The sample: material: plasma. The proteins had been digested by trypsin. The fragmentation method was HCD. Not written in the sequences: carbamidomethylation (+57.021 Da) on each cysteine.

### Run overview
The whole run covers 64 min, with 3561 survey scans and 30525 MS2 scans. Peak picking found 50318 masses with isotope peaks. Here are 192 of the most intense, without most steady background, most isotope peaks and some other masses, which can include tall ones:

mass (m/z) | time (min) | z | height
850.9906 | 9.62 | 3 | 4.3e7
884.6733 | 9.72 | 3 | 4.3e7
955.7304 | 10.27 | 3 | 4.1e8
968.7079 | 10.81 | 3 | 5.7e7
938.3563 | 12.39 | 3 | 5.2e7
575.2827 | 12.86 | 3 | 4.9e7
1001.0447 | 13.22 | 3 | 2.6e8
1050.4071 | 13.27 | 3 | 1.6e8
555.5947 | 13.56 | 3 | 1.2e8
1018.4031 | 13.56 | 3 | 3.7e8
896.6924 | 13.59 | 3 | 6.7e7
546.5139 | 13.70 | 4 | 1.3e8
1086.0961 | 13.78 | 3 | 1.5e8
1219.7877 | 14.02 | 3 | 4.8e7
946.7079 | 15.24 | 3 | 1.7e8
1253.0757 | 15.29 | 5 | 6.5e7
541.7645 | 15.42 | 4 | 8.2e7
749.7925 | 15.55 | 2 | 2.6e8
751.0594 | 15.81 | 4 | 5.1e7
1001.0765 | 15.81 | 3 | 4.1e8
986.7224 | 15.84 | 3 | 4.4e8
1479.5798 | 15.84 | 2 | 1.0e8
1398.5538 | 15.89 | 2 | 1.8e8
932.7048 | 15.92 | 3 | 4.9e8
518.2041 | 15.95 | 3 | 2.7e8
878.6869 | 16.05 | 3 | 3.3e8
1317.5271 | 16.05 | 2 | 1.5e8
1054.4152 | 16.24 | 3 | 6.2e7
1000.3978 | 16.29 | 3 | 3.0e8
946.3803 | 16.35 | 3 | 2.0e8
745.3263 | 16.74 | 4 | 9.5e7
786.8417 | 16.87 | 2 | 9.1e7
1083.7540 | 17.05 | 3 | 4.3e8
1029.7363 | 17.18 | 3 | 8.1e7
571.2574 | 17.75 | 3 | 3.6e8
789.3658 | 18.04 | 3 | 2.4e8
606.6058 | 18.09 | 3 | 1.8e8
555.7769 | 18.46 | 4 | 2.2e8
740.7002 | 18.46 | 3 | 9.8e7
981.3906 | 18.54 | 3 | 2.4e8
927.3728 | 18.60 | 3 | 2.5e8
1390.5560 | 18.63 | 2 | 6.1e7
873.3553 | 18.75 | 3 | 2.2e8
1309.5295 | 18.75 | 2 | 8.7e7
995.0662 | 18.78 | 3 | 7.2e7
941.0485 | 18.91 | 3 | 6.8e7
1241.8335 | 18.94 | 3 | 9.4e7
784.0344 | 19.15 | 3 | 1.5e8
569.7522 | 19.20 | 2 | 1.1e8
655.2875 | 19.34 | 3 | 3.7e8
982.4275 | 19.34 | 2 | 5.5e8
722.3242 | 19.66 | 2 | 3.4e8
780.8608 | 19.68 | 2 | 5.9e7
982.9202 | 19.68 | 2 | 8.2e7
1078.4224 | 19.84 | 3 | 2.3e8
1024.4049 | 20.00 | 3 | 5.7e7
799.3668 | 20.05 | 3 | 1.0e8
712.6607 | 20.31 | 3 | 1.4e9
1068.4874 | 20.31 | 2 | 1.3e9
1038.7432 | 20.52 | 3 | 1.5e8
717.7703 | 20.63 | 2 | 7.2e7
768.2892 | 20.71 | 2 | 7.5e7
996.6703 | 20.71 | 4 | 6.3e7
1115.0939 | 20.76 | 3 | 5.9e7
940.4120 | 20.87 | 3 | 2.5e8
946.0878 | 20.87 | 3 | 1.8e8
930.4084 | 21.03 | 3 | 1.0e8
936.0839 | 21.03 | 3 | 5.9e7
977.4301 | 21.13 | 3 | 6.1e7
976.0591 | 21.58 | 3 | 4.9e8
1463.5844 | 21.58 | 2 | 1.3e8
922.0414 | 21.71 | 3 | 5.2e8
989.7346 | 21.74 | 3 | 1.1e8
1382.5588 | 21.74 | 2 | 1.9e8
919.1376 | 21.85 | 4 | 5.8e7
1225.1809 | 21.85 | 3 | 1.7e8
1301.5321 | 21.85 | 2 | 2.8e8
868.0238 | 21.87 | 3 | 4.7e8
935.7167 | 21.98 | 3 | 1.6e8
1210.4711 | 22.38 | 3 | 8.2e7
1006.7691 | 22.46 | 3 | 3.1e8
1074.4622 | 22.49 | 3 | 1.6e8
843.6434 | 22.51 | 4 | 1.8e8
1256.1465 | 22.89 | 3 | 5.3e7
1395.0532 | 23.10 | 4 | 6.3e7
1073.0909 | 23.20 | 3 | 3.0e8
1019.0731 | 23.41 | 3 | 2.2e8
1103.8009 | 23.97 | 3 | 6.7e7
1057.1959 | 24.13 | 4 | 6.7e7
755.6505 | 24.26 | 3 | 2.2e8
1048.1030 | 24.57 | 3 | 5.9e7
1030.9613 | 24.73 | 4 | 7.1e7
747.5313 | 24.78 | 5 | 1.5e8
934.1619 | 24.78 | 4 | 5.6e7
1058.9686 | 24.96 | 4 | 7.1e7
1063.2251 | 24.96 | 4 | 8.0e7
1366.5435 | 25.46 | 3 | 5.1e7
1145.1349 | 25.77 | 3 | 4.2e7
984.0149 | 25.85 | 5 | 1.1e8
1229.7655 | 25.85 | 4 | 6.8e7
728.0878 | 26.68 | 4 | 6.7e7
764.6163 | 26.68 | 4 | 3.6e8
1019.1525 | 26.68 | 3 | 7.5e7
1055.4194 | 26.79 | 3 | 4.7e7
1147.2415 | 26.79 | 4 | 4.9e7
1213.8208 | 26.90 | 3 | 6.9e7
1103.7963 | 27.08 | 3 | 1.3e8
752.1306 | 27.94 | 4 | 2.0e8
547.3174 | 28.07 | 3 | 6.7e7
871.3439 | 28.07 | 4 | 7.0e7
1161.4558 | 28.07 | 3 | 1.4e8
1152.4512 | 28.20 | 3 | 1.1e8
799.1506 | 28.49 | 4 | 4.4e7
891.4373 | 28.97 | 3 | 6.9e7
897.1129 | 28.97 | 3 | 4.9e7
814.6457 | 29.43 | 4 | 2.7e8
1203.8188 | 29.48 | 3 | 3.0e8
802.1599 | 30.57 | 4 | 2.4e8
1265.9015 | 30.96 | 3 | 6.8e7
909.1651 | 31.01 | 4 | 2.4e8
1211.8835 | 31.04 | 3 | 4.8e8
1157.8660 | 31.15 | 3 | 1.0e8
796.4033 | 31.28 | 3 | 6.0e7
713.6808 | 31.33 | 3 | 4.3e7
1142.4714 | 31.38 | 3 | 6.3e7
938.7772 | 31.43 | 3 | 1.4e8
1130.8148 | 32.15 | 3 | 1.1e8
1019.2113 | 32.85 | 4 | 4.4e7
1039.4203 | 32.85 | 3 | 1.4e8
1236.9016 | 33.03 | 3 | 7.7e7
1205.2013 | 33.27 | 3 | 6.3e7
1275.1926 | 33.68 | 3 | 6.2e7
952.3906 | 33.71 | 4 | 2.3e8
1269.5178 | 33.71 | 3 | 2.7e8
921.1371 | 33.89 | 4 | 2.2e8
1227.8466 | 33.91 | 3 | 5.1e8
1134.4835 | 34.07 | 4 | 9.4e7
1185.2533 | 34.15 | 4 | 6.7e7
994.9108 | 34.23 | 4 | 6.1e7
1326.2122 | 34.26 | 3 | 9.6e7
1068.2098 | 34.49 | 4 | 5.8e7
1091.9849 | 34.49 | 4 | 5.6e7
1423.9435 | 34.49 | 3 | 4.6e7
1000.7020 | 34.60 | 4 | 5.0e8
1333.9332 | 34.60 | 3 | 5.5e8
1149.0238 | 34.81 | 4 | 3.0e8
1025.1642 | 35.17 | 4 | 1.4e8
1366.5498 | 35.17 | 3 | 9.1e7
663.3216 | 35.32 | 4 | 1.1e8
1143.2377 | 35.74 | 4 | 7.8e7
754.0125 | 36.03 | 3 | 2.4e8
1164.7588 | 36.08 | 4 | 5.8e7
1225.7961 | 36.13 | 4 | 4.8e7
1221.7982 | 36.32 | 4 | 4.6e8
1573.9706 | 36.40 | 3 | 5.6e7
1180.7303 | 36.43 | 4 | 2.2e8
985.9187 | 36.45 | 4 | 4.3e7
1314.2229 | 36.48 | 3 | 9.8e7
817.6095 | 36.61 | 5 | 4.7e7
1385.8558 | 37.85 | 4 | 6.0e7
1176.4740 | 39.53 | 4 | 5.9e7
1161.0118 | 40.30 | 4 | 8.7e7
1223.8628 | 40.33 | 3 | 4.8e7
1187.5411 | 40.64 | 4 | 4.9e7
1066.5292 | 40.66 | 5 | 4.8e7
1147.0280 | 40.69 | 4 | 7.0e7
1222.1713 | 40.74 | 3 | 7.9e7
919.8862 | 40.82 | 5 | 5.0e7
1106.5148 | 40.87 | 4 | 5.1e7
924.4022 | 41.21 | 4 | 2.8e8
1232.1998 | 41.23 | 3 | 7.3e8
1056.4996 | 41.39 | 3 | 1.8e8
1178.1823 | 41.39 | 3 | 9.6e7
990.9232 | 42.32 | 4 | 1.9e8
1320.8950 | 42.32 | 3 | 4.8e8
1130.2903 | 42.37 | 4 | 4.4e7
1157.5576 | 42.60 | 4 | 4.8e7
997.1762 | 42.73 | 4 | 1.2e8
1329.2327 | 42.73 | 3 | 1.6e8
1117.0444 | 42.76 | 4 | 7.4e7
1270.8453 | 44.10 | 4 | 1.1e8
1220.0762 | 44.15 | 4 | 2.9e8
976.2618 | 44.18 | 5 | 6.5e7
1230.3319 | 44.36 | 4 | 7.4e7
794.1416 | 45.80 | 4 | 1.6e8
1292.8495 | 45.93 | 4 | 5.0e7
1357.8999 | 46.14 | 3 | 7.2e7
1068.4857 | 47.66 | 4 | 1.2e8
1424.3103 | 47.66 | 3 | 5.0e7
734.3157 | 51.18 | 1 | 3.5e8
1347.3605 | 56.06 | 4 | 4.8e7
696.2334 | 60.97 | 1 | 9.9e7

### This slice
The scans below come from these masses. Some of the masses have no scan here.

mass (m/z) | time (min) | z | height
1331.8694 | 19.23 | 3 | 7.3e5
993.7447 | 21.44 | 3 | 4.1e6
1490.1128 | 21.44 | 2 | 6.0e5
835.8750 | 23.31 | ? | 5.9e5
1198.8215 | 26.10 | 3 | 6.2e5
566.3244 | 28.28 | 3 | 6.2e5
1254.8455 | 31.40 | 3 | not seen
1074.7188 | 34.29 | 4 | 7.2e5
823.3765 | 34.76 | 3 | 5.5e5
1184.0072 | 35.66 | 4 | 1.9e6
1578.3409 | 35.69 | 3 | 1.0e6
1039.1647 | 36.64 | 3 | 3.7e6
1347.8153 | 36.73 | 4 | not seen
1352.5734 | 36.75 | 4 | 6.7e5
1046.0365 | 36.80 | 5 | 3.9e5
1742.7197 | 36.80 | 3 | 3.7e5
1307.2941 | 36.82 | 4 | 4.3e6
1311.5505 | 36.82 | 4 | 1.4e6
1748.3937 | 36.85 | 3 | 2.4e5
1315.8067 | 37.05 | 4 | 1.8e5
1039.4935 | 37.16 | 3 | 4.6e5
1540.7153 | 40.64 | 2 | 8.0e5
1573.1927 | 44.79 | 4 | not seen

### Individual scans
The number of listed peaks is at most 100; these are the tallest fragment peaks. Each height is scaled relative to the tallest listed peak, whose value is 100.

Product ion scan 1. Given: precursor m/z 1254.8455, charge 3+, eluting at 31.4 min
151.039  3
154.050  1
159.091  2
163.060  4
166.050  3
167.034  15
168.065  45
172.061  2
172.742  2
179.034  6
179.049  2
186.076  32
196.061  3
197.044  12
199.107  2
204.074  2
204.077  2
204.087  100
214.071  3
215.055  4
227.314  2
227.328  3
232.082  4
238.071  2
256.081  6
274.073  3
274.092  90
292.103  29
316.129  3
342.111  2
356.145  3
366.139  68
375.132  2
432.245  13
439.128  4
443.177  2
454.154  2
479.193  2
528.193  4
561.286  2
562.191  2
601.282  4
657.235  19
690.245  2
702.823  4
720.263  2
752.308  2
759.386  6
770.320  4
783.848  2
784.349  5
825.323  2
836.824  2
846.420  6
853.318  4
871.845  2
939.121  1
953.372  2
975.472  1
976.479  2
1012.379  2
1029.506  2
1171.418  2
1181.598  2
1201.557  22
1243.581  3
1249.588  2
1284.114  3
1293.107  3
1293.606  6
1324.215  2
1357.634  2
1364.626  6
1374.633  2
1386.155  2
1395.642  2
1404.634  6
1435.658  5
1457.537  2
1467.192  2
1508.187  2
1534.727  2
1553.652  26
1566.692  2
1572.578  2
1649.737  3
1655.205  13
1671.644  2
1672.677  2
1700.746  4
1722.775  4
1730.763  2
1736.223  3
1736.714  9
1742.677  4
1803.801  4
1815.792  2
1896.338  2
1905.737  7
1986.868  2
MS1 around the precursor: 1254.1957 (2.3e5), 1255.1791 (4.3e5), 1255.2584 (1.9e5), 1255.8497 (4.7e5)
Peak identities: y4 at 432.245, y5 +E at 561.286, y7 +PT at 759.386, y8 +S at 846.420, y9 +E at 975.472, y11 +PE at 1201.557, y11^2+ at 601.282, y12 +Y at 1364.626, y13 +A at 1435.658, y14 +V at 1534.727, b2 +WE at 316.129, b3 +Y at 479.193, b6 +CDV at 853.318, b9 +SAC at 1171.418, b12 +SAQ at 1457.537, b13 +D at 1572.578, b14 +V at 1671.644, b15 +A at 1742.677, b16 +Y at 1905.737, a6 at 825.323, oxonium HexNAc-2H2O at 168.065, oxonium HexNAc-H2O at 186.076, oxonium HexNAc at 204.087, oxonium NeuAc-H2O at 274.092, oxonium NeuAc at 292.103, oxonium HexHexNAc at 366.139, oxonium HexHexNAcNeuAc at 657.235, Y0^2+ at 1553.652, internal-PT at 199.107, internal-PEE at 356.145, internal-CDV at 375.132, internal-YCD at 439.128, internal-PEES at 443.177, immonium W at 159.091, y9 M+1 at 976.479
Rank 1: WEYCDVSACSAQDVAYPEESPTEPSTK + O-linked sugar of composition HexNAc1Hex1NeuAc1 (+656.228 Da) (site open)
Confidence in the match: 90%

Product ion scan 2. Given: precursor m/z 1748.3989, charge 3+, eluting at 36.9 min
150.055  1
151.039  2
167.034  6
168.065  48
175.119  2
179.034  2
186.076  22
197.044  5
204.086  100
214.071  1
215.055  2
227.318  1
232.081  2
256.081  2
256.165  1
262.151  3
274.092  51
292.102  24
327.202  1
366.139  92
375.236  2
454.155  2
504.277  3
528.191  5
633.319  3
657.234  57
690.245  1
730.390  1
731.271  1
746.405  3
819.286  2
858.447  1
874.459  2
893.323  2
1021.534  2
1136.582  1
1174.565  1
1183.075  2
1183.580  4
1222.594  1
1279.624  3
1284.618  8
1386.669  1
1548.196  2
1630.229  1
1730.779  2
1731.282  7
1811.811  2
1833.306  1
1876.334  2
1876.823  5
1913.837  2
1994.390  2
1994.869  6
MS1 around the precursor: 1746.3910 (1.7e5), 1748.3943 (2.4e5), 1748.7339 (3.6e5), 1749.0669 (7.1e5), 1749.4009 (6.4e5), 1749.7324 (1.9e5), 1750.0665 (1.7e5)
Peak identities: y1 +R at 175.119, y2 +S at 262.151, y3 +I at 375.236, y4 +E at 504.277, y5 +E at 633.319, y6 +L at 746.405, y7 +Q at 874.459, y8 +F at 1021.534, y10 +SN at 1222.594, y11 +G at 1279.624, b3 +AAL at 256.165, b4 +A at 327.202, b8 at 730.390, b9 +Q at 858.447, oxonium HexNAc-2H2O at 168.065, oxonium HexNAc-H2O at 186.076, oxonium HexNAc at 204.086, oxonium NeuAc-H2O at 274.092, oxonium NeuAc at 292.102, oxonium HexHexNAc at 366.139, oxonium Hex2HexNAc at 528.191, oxonium HexHexNAcNeuAc at 657.234, Y0^2+ at 1183.075, Y1^2+ at 1284.618, Y0^2+ M+1 at 1183.580
Rank 1: AALAAFNAQNNGSNFQLEEISR plus an N-glycan near 2878 Da; its composition is open
Confidence in the match: 90%

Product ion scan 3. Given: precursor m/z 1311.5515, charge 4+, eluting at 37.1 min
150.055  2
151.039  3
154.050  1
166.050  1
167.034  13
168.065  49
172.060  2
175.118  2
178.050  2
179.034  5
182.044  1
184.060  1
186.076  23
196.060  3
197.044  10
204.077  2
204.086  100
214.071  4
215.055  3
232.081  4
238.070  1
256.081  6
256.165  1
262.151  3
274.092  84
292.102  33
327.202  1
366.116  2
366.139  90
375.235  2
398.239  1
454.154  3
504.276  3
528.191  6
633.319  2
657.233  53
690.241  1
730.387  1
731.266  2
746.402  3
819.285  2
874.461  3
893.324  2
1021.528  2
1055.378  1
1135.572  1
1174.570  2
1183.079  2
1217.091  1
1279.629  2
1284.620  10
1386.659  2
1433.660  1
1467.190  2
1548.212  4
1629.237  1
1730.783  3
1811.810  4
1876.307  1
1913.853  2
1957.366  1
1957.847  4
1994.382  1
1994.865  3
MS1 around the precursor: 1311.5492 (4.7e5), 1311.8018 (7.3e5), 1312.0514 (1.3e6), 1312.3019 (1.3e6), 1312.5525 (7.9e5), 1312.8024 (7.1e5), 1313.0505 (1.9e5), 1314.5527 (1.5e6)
Peak identities: y1 +R at 175.118, y2 +S at 262.151, y3 +I at 375.235, y4 +E at 504.276, y5 +E at 633.319, y6 +L at 746.402, y7 +Q at 874.461, y8 +F at 1021.528, y9 +N at 1135.572, y11 +GS at 1279.629, b3 +AAL at 256.165, b4 +A at 327.202, b5 +A at 398.239, b8 +FNA at 730.387, oxonium HexNAc-2H2O at 168.065, oxonium HexNAc-H2O at 186.076, oxonium HexNAc at 204.086, oxonium NeuAc-H2O at 274.092, oxonium NeuAc at 292.102, oxonium HexHexNAc at 366.139, oxonium Hex2HexNAc at 528.191, oxonium HexHexNAcNeuAc at 657.233, Y0^2+ at 1183.079, Y1^2+ at 1284.620, Y3^2+ at 1467.190, Y4^2+ at 1548.212, Y5^2+ at 1629.237
Rank 1: AALAAFNAQNNGSNFQLEEISR plus an N-glycan near 2878 Da; its composition is open
Confidence in the match: 90%

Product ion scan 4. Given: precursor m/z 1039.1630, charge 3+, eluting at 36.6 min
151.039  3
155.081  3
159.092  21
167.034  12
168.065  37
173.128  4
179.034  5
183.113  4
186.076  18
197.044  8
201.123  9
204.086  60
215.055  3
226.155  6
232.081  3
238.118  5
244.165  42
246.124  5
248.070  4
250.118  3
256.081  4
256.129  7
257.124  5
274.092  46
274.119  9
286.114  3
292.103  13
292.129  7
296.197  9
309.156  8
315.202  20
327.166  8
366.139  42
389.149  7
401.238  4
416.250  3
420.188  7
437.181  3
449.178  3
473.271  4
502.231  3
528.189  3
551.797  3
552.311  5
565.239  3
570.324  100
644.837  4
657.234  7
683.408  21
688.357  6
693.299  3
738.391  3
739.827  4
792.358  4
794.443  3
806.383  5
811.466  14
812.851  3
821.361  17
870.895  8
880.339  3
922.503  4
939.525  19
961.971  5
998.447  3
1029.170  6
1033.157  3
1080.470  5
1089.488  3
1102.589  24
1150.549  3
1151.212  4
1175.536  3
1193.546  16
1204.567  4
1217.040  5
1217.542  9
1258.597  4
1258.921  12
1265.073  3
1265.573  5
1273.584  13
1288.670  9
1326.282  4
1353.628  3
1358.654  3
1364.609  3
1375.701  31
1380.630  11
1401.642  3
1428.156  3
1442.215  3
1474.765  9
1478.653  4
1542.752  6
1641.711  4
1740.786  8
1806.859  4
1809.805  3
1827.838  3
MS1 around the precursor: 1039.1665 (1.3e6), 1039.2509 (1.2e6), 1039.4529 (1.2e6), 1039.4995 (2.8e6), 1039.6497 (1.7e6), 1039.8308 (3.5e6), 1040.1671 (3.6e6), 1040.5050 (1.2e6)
Peak identities: y2 +PK at 244.165, y3 +A at 315.202, y4 +T at 416.250, y5 +G at 473.271, y6 +P at 570.324, y7 +L at 683.408, y8 +Q at 811.466, y9 +Q at 939.525, y10 +Y at 1102.589, y10^2+ at 551.797, y11 +W at 1288.670, y11^2+ at 644.837, y12 +S at 1375.701, y12^2+ at 688.357, y13 +V at 1474.765, y17^2+ at 961.971, y26^2+ at 1401.642, b2 +VT at 201.123, b4 +IS at 401.238, b8 at 792.358, b11 +SSN at 1080.470, b12 +I at 1193.546, b14 +GN at 1364.609, b15 +N at 1478.653, b16 +Y at 1641.711, b17 +V at 1740.786, y2-H2O at 226.155, y6-H2O at 552.311, y8-NH3 at 794.443, y9-NH3 at 922.503, b2-H2O at 183.113, b3-H2O at 296.197, b12-H2O at 1175.536, b18-H2O at 1809.805, a2 at 173.128, parent-H2O^3+ at 1033.157, internal-PG at 155.081, internal-PGT-H2O at 238.118, internal-SW-CO at 246.124, internal-SC at 248.070, internal-PGT at 256.129, internal-QQ at 257.124, internal-SW at 274.119, internal-GNN at 286.114, internal-YQ at 292.129, internal-PGTA at 327.166, internal-YQQ at 420.188, internal-SWY at 437.181, internal-GNNY at 449.178, internal-SWYQ at 565.239, immonium W at 159.092
Rank 1: VTISCSGSSSNIGNNYVSWYQQLPGTAPK
Confidence in the match: 99%

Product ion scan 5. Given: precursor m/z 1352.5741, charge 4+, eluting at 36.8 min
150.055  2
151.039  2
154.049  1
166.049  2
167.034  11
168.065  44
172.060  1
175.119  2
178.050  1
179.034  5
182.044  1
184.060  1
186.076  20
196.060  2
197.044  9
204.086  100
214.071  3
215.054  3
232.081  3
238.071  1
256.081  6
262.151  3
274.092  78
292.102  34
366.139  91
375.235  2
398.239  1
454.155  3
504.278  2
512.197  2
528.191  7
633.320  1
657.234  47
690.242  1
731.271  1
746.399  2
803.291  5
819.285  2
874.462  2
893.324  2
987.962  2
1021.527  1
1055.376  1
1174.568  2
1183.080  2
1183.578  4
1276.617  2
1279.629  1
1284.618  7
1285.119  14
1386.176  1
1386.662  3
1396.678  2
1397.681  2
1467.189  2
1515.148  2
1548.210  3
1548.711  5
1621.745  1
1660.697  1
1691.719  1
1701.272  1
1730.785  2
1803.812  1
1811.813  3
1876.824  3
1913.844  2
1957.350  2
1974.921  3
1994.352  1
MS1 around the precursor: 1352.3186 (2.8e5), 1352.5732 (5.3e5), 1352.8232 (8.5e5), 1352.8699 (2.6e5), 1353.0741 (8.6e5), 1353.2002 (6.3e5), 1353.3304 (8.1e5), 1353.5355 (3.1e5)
Peak identities: y1 +R at 175.119, y2 +S at 262.151, y3 +I at 375.235, y4 +E at 504.278, y5 +E at 633.320, y6 +L at 746.399, y7 +Q at 874.462, y8 +F at 1021.527, y11 +GSN at 1279.629, b5 at 398.239, y16-NH3 at 1803.812, oxonium HexNAc-2H2O at 168.065, oxonium HexNAc-H2O at 186.076, oxonium HexNAc at 204.086, oxonium HexHexNAc at 366.139, oxonium Hex2HexNAc at 528.191, Y0^2+ at 1183.080, Y1^2+ at 1284.618, Y3^2+ at 1467.189, Y4^2+ at 1548.210, Y0^2+ M+1 at 1183.578, Y1^2+ M+1 at 1285.119, Y4^2+ M+1 at 1548.711
Rank 1: AALAAFNAQNNGSNFQLEEISR with an N-glycan of about 3042 Da, composition not settled
Confidence in the match: 90%

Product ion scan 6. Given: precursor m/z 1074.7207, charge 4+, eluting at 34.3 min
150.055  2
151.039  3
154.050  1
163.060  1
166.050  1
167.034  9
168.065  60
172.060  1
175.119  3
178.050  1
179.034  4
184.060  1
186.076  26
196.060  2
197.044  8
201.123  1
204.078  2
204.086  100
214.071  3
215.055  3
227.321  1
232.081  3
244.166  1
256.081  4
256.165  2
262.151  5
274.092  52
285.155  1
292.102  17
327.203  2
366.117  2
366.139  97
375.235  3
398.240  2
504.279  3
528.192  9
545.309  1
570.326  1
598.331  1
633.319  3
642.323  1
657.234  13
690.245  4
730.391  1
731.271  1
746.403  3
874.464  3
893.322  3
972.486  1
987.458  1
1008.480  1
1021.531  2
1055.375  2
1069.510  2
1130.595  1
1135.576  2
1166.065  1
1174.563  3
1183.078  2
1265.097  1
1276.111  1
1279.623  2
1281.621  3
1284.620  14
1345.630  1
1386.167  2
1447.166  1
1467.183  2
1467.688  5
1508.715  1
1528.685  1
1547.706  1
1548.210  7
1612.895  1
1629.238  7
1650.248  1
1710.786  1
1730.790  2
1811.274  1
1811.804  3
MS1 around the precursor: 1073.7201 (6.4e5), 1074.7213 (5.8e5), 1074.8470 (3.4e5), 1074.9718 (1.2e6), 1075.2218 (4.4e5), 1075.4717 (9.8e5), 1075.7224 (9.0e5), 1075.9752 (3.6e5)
Peak identities: y1 +R at 175.119, y2 +S at 262.151, y3 +I at 375.235, y4 +E at 504.279, y5 +E at 633.319, y6 +L at 746.403, y7 +Q at 874.464, y8 +F at 1021.531, y9 +N at 1135.576, y11 +GS at 1279.623, b3 +AAL at 256.165, b4 +A at 327.203, b5 +A at 398.240, b6 +F at 545.309, b8 +NA at 730.391, b10 +QN at 972.486, b7-NH3 at 642.323, b11-NH3 at 1069.510, oxonium HexNAc-2H2O at 168.065, oxonium HexNAc-H2O at 186.076, oxonium HexNAc at 204.086, oxonium HexHexNAc at 366.139, oxonium Hex2HexNAc at 528.192, Y0^2+ at 1183.078, Y1^2+ at 1284.620, Y2^2+ at 1386.167, Y3^2+ at 1467.183, Y4^2+ at 1548.210, Y5^2+ at 1629.238, internal-IS at 201.123, Y3^2+ M+1 at 1467.688
Rank 1: AALAAFNAQNNGSNFQLEEISR plus an N-glycan near 1931 Da; its composition is open
Confidence in the match: 90%

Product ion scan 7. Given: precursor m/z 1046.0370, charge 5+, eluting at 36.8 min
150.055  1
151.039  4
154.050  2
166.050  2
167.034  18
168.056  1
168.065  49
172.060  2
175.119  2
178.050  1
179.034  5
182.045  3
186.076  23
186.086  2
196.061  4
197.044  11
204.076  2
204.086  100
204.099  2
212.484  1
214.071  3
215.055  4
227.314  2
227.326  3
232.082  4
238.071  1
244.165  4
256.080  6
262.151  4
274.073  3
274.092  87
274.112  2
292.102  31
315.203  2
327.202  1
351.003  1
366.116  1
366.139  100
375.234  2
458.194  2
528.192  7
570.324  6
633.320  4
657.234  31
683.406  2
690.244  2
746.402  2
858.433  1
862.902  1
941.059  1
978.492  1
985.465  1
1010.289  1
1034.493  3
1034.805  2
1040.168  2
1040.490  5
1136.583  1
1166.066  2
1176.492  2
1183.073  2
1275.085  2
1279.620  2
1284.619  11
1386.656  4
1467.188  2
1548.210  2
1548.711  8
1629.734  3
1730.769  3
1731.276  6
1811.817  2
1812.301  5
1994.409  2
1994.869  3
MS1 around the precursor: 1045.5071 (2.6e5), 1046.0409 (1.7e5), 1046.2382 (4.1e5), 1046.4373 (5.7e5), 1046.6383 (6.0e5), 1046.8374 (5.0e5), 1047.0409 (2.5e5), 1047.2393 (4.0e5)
Peak identities: y1 +R at 175.119, y2 +S at 262.151, y3 +I at 375.234, y5 +EE at 633.320, y6 +L at 746.402, y11 at 1279.620, b4 at 327.202, b9 at 858.433, oxonium HexNAc-2H2O at 168.065, oxonium HexNAc-H2O at 186.076, oxonium HexNAc at 204.086, oxonium NeuAc-H2O at 274.092, oxonium NeuAc at 292.102, oxonium HexHexNAc at 366.139, oxonium Hex2HexNAc at 528.192, oxonium HexHexNAcNeuAc at 657.234, Y0^2+ at 1183.073, Y1^2+ at 1284.619, Y3^2+ at 1467.188, Y4^2+ at 1548.210, internal-NA at 186.086
Rank 1: AALAAFNAQNN[Glycan:HexNAc5Hex6NeuAc3]GSNFQLEEISR
Confidence in the match: 90%

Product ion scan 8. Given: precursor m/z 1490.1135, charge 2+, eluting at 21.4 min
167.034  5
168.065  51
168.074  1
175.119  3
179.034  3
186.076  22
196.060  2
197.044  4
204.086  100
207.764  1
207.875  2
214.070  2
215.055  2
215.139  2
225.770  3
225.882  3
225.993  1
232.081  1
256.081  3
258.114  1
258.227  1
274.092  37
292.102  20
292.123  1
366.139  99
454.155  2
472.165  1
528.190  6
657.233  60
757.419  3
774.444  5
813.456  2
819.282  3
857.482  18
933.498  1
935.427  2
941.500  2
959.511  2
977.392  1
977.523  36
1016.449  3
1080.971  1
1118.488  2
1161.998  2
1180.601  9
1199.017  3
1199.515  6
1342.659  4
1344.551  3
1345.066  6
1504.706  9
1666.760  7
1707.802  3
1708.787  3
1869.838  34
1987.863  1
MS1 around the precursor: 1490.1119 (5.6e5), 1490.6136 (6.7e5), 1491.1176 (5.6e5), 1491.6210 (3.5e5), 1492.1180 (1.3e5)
Peak identities: y1 +R at 175.119, b2 +TL at 215.139, oxonium HexNAc-2H2O at 168.065, oxonium HexNAc-H2O at 186.076, oxonium HexNAc at 204.086, oxonium NeuAc-H2O at 274.092, oxonium NeuAc at 292.102, oxonium HexHexNAc at 366.139, oxonium Hex2HexNAc at 528.190, oxonium HexHexNAcNeuAc at 657.233, Y0 at 774.444, Y1 at 977.523, Y2 at 1180.601, Y3 at 1342.659, Y4 at 1504.706, Y5 at 1666.760
Rank 1: TLLN[Glycan:HexNAc4Hex5NeuAc2]ASR
Confidence in the match: 90%

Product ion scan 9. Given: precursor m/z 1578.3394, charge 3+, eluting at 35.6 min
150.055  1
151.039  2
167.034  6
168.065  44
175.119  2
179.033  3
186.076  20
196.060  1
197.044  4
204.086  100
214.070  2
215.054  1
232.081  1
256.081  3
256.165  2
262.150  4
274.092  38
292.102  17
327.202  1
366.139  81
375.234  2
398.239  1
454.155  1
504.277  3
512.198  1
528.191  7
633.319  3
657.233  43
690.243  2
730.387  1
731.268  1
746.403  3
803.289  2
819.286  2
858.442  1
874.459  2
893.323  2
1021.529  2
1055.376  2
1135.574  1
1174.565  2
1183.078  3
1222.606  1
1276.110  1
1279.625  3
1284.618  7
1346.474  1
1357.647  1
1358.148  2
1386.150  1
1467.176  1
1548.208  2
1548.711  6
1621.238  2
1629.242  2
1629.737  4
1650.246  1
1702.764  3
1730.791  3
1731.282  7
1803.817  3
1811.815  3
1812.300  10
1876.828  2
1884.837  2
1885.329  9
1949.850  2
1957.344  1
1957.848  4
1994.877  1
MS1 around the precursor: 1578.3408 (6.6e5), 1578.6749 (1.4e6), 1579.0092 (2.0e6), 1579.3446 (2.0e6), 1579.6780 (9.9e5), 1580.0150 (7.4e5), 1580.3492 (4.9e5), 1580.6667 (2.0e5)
Peak identities: y1 +R at 175.119, y2 +S at 262.150, y3 +I at 375.234, y4 +E at 504.277, y5 +E at 633.319, y6 +L at 746.403, y7 +Q at 874.459, y8 +F at 1021.529, y9 +N at 1135.574, y10 +S at 1222.606, y11 +G at 1279.625, b3 +AAL at 256.165, b4 +A at 327.202, b5 +A at 398.239, b8 +FNA at 730.387, b9 +Q at 858.442, y16-NH3 at 1803.817, oxonium HexNAc-2H2O at 168.065, oxonium HexNAc-H2O at 186.076, oxonium HexNAc at 204.086, oxonium NeuAc-H2O at 274.092, oxonium NeuAc at 292.102, oxonium HexHexNAc at 366.139, oxonium HexHexNAcFuc at 512.198, oxonium Hex2HexNAc at 528.191, oxonium HexHexNAcNeuAc at 657.233, Y0^2+ at 1183.078, Y1^2+ at 1284.618, Y1+Fuc^2+ at 1357.647, Y2^2+ at 1386.150, Y3^2+ at 1467.176, Y4^2+ at 1548.208, Y5^2+ at 1629.242, Y1+Fuc^2+ M+1 at 1358.148, Y4^2+ M+1 at 1548.711, Y5^2+ M+1 at 1629.737
Rank 1: AALAAFNAQNNGSNFQLEEISR, glycosylated (about 2368 Da of glycan, composition uncertain)
Confidence in the match: 90%

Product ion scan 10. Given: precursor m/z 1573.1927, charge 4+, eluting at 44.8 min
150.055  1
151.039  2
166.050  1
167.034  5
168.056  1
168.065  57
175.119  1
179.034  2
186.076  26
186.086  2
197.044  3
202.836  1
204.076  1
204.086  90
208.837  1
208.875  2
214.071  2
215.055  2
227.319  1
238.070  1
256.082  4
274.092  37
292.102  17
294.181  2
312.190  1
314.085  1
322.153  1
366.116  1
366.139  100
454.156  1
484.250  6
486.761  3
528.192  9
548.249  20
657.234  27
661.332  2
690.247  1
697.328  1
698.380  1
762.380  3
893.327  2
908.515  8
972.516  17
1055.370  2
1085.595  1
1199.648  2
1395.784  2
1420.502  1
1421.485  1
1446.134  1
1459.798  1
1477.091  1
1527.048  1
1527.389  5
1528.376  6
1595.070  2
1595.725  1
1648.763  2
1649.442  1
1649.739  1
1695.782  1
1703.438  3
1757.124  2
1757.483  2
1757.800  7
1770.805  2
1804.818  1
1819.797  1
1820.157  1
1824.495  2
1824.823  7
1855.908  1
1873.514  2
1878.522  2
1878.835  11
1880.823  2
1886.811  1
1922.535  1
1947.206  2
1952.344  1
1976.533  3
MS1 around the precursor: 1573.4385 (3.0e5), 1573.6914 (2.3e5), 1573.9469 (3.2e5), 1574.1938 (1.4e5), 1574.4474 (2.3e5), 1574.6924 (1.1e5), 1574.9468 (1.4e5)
Peak identities: y1 +R at 175.119, y2 +M[Oxidation] at 322.153, y4 +PE at 548.249, y5 +I at 661.332, y6 +T at 762.380, y8 +PL at 972.516, y8^2+ at 486.761, y9 +I at 1085.595, y10 +N at 1199.648, y12 +FL at 1459.798, y4-CH4SO at 484.250, y6-CH4SO at 698.380, y8-CH4SO at 908.515, oxonium HexNAc-2H2O at 168.065, oxonium HexNAc-H2O at 186.076, oxonium HexNAc at 204.086, oxonium NeuAc-H2O at 274.092, oxonium NeuAc at 292.102, oxonium HexHexNAc at 366.139, oxonium Hex2HexNAc at 528.192, oxonium HexHexNAcNeuAc at 657.234, Y1^3+ at 1527.048, Y3^3+ at 1648.763, internal-AN at 186.086, internal-PLT-H2O at 294.181, internal-PLT at 312.190, Y1^3+ M+1 at 1527.389
Rank 1: YNQN[Glycan:HexNAc4Hex5NeuAc1]FSAGNNENIMEAHVGINGEANLDFLNIPLTIPEM[Oxidation]R
Confidence in the match: 90%

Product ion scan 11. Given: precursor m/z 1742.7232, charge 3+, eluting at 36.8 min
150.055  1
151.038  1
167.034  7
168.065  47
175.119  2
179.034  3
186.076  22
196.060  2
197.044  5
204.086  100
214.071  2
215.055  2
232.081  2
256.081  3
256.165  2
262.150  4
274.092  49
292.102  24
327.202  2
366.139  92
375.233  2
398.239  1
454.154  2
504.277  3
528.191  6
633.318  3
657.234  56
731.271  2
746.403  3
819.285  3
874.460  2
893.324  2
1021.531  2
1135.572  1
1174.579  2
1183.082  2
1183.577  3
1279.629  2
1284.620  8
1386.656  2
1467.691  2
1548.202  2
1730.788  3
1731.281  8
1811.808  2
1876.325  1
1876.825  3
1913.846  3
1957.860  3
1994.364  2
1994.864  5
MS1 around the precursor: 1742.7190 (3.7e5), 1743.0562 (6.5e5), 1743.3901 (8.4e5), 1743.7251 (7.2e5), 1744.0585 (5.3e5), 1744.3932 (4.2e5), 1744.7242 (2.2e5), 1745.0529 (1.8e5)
Peak identities: y1 +R at 175.119, y2 +S at 262.150, y3 +I at 375.233, y4 +E at 504.277, y5 +E at 633.318, y6 +L at 746.403, y7 +Q at 874.460, y8 +F at 1021.531, y9 +N at 1135.572, y11 +GS at 1279.629, b3 +AAL at 256.165, b4 +A at 327.202, b5 +A at 398.239, oxonium HexNAc-2H2O at 168.065, oxonium HexNAc-H2O at 186.076, oxonium HexNAc at 204.086, oxonium NeuAc-H2O at 274.092, oxonium NeuAc at 292.102, oxonium HexHexNAc at 366.139, oxonium Hex2HexNAc at 528.191, oxonium HexHexNAcNeuAc at 657.234, Y0^2+ at 1183.082, Y1^2+ at 1284.620, Y4^2+ at 1548.202, Y0^2+ M+1 at 1183.577
Rank 1: AALAAFNAQNN[Glycan:HexNAc5Hex6NeuAc3]GSNFQLEEISR
Confidence in the match: 90%

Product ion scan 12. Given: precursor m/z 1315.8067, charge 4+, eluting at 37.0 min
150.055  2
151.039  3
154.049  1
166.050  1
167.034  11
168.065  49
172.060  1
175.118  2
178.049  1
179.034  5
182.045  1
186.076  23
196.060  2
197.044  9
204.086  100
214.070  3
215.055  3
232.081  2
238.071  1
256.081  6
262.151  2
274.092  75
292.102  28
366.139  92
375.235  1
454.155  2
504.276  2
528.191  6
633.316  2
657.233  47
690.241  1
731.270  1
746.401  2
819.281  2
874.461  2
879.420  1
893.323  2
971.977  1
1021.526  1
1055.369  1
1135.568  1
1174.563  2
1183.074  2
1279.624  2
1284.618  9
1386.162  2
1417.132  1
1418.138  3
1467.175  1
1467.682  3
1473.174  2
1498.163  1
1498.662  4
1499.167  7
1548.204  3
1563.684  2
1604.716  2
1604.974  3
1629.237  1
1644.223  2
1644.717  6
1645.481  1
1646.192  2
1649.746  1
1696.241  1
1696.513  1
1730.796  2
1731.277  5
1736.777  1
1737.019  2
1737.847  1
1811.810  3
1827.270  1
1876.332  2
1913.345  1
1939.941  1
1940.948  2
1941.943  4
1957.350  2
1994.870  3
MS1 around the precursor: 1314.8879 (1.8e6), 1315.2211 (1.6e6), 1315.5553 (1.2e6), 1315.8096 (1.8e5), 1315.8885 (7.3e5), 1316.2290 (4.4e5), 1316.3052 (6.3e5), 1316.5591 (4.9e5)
Peak identities: y1 +R at 175.118, y2 +S at 262.151, y3 +I at 375.235, y4 +E at 504.276, y5 +E at 633.316, y6 +L at 746.401, y7 +Q at 874.461, y8 +F at 1021.526, y9 +N at 1135.568, y11 +GS at 1279.624, oxonium HexNAc-2H2O at 168.065, oxonium HexNAc-H2O at 186.076, oxonium HexNAc at 204.086, oxonium NeuAc-H2O at 274.092, oxonium NeuAc at 292.102, oxonium HexHexNAc at 366.139, oxonium Hex2HexNAc at 528.191, oxonium HexHexNAcNeuAc at 657.233, Y0^2+ at 1183.074, Y1^2+ at 1284.618, Y2^2+ at 1386.162, Y3^2+ at 1467.175, Y4^2+ at 1548.204, Y5^2+ at 1629.237, Y3^2+ M+1 at 1467.682
Rank 1: AALAAFNAQNNGSNFQLEEISR, glycosylated (about 2895 Da of glycan, composition uncertain)
Confidence in the match: 90%

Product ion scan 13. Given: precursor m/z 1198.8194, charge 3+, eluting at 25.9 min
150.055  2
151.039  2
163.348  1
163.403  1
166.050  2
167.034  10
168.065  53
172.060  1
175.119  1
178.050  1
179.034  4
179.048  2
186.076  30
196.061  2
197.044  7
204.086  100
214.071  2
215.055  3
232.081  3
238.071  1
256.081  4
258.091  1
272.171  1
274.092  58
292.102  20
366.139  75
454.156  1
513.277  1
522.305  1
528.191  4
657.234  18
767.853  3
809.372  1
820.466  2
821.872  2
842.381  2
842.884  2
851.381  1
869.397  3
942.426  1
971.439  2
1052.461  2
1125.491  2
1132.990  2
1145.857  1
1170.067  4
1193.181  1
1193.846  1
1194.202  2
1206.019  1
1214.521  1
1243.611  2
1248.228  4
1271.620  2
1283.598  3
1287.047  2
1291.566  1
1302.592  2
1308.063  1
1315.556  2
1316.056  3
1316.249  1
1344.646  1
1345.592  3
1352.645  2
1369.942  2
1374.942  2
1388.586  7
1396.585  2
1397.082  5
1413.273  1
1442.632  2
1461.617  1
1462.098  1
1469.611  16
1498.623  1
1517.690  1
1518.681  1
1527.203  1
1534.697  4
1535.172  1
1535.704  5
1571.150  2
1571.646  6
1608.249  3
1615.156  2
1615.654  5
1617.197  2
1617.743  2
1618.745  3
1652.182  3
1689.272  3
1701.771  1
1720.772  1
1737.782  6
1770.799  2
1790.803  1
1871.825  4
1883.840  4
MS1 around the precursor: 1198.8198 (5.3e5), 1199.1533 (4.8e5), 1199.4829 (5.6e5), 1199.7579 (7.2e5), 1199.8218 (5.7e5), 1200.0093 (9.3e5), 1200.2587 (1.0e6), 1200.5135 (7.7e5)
Peak identities: y1 +R at 175.119, y4 +SIF at 522.305, y7 +GQI at 820.466, y11 at 1283.598, oxonium HexNAc-2H2O at 168.065, oxonium HexNAc-H2O at 186.076, oxonium HexNAc at 204.086, oxonium NeuAc-H2O at 274.092, oxonium NeuAc at 292.102, oxonium HexHexNAc at 366.139, oxonium Hex2HexNAc at 528.191, oxonium HexHexNAcNeuAc at 657.234, Y0^2+ at 767.853, Y1^2+ at 869.397, Y1+Fuc^2+ at 942.426, Y4^2+ at 1132.990, Y0 at 1534.697, Y1 at 1737.782, Y1+Fuc at 1883.840, Y0 M+1 at 1535.704
Rank 1: N[Glycan:HexNAc4Hex5Fuc1NeuAc1]HSCSEGQISIFR
Confidence in the match: 90%

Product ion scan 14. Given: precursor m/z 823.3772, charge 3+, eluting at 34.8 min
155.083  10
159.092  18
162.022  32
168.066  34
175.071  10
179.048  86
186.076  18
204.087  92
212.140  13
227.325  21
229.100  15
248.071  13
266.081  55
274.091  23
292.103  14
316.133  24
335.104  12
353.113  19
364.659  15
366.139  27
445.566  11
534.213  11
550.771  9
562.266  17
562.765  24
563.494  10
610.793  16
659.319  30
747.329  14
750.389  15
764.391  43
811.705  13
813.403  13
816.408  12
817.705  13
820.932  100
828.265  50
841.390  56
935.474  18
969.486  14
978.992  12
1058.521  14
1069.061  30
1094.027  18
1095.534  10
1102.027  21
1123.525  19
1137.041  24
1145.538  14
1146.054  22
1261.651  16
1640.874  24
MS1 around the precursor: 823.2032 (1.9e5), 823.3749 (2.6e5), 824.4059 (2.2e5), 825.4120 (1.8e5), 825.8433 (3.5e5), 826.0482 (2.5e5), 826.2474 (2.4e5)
Peak identities: y1 +C at 179.048, y2 +S at 266.081, y3 +S at 353.113, y7 at 828.265, b5 at 534.213, b6^2+ +P at 316.133, b7^2+ +P at 364.659, b8 +L at 841.390, b11 +PQG at 1123.525, b11^2+ at 562.266, b12^2+ +P at 610.793, b13^2+ +P at 659.319, b15^2+ +PL at 764.391, b16 +L at 1640.874, b16^2+ at 820.932, b20^2+ at 1058.521, b21^2+ +S at 1102.027, b22^2+ +S at 1145.538, y2-H2O at 248.071, y3-H2O at 335.104, b19-H2O^2+ at 969.486, b22-NH3^2+ at 1137.041, a8 at 813.403, a11 at 1095.534, parent-NH3^3+ at 817.705, internal-GP at 155.083, internal-SS at 175.071, internal-PM at 229.100
Rank 1: DHSHGPPLPQGPPPLLPMSCSSC
Confidence in the match: 99%

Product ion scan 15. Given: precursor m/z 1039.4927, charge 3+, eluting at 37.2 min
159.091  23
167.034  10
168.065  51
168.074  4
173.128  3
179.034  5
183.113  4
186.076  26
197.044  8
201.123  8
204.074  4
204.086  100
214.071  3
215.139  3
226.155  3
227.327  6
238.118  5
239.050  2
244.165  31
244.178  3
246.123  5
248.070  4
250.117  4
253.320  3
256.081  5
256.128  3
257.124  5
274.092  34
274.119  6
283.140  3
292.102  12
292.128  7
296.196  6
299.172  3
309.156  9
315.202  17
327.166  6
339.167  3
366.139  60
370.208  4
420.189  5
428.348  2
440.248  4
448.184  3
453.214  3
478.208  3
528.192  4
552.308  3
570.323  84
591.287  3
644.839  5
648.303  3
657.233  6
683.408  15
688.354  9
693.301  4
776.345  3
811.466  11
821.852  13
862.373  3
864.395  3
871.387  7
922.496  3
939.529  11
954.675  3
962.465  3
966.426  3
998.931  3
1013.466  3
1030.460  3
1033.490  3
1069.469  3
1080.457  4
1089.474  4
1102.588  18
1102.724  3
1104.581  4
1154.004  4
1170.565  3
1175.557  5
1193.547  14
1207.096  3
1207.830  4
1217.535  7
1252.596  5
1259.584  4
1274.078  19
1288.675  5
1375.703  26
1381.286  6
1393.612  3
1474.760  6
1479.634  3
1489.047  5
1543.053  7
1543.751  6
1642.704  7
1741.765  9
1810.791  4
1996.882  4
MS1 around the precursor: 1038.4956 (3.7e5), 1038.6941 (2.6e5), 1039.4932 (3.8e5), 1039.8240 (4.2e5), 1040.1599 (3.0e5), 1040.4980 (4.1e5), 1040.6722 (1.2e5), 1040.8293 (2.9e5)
Relative to scan 4, the neutral mass is about 0.99 Da heavier. Shared peaks include that scan's y8, y9, y10, y11, y11^2+, y12, y12^2+ and y13. Moved by the same mass, divided by the ion's charge: that scan's b15 to 1479.634, b16 to 1642.704, b17 to 1741.765, y17^2+ to 962.465.
Peak identities: y2 +PK at 244.165, y3 +A at 315.202, y6 +PGT at 570.323, y7 +L at 683.408, y8 +Q at 811.466, y9 +Q at 939.529, y10 +Y at 1102.588, y11 +W at 1288.675, y11^2+ at 644.839, y12 +S at 1375.703, y12^2+ at 688.354, y13 +V at 1474.760, y17^2+ at 962.465, b2 +VT at 201.123, b6 at 648.303, b10 at 966.426, b11 +N at 1080.457, b12 +I at 1193.547, b15 +GN[Deamidated]N at 1479.634, b16 +Y at 1642.704, b17 +V at 1741.765, y2-H2O at 226.155, y6-H2O at 552.308, y9-NH3 at 922.496, y26-NH3^2+ at 1393.612, b2-H2O at 183.113, b3-H2O at 296.196, b18-H2O at 1810.791, b19-H2O at 1996.882, a2 at 173.128, parent-H2O^3+ at 1033.490, internal-PGT-H2O at 238.118, internal-PGT at 256.128, internal-PGTA at 327.166, internal-QQL at 370.208, internal-YQQ at 420.189, internal-ISCS at 448.184, internal-WYQ at 478.208, immonium W at 159.091
Rank 1: VTISCSGSSSNIGN[Deamidated]NYVSWYQQLPGTAPK
Confidence in the match: 55%
Alternative assignments: VTISCSGSSSNIGNN[Deamidated]YVSWYQQLPGTAPK (40%)

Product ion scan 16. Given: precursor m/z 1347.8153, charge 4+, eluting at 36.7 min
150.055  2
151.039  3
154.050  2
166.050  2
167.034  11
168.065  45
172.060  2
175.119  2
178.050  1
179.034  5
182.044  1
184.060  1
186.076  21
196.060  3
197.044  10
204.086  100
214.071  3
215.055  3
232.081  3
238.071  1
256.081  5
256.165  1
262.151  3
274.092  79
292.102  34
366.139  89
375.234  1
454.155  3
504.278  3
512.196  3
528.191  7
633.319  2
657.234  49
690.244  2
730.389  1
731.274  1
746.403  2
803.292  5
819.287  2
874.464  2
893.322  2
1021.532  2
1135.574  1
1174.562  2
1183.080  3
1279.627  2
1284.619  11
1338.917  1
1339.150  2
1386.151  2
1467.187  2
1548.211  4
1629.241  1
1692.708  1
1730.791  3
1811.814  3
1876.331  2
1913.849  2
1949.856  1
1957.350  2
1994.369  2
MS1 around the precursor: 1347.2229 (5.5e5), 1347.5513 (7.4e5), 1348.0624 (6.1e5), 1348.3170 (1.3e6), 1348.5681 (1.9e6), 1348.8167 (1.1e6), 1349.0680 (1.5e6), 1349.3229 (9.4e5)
Peak identities: y1 +R at 175.119, y2 +S at 262.151, y3 +I at 375.234, y4 +E at 504.278, y5 +E at 633.319, y6 +L at 746.403, y7 +Q at 874.464, y8 +F at 1021.532, y9 +N at 1135.574, y11 +GS at 1279.627, b3 +AAL at 256.165, b8 at 730.389, oxonium HexNAc-2H2O at 168.065, oxonium HexNAc-H2O at 186.076, oxonium HexNAc at 204.086, oxonium NeuAc-H2O at 274.092, oxonium NeuAc at 292.102, oxonium HexHexNAc at 366.139, oxonium Hex2HexNAc at 528.191, oxonium HexHexNAcNeuAc at 657.234, Y0^2+ at 1183.080, Y1^2+ at 1284.619, Y2^2+ at 1386.151, Y3^2+ at 1467.187, Y4^2+ at 1548.211, Y5^2+ at 1629.241
Rank 1: AALAAFNAQNNGSNFQLEEISR, glycosylated (about 3023 Da of glycan, composition uncertain)
Confidence in the match: 90%

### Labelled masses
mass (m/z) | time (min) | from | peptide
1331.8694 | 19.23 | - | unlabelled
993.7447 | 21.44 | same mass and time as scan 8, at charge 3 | TLLN[Glycan:HexNAc4Hex5NeuAc2]ASR
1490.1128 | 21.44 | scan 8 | TLLN[Glycan:HexNAc4Hex5NeuAc2]ASR
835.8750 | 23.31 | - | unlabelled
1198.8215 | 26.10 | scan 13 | N[Glycan:HexNAc4Hex5Fuc1NeuAc1]HSCSEGQISIFR
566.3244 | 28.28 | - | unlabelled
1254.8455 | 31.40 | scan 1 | WEYCDVSACSAQDVAYPEESPTEPSTK with O-linked sugar of composition HexNAc1Hex1NeuAc1 (+656.228 Da) (unlocalised)
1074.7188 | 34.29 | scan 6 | AALAAFNAQNNGSNFQLEEISR with an N-glycan of about 1931 Da, composition not settled
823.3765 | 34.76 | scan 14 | DHSHGPPLPQGPPPLLPMSCSSC
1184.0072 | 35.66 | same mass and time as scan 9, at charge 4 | AALAAFNAQNNGSNFQLEEISR plus an N-glycan near 2368 Da; its composition is open
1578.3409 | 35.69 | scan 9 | AALAAFNAQNNGSNFQLEEISR, glycosylated (about 2368 Da of glycan, composition uncertain)
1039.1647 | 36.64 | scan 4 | VTISCSGSSSNIGNNYVSWYQQLPGTAPK
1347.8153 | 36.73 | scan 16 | AALAAFNAQNNGSNFQLEEISR carrying about 3023 Da of N-glycan of unsettled composition
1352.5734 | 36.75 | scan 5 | AALAAFNAQNNGSNFQLEEISR, glycosylated (about 3042 Da of glycan, composition uncertain)
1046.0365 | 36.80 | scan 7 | AALAAFNAQNN[Glycan:HexNAc5Hex6NeuAc3]GSNFQLEEISR
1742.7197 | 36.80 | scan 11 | AALAAFNAQNN[Glycan:HexNAc5Hex6NeuAc3]GSNFQLEEISR
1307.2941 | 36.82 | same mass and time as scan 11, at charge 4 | AALAAFNAQNN[Glycan:HexNAc5Hex6NeuAc3]GSNFQLEEISR
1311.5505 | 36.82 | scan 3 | AALAAFNAQNNGSNFQLEEISR carrying about 2878 Da of N-glycan of unsettled composition
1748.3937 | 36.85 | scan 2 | AALAAFNAQNNGSNFQLEEISR with an N-glycan of about 2878 Da, composition not settled
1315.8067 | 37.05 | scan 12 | AALAAFNAQNNGSNFQLEEISR with an N-glycan of about 2895 Da, composition not settled
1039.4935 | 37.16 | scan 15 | VTISCSGSSSNIGN[Deamidated]NYVSWYQQLPGTAPK (site uncertain)
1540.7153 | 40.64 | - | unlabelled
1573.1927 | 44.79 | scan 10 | YNQN[Glycan:HexNAc4Hex5NeuAc1]FSAGNNENIMEAHVGINGEANLDFLNIPLTIPEM[Oxidation]R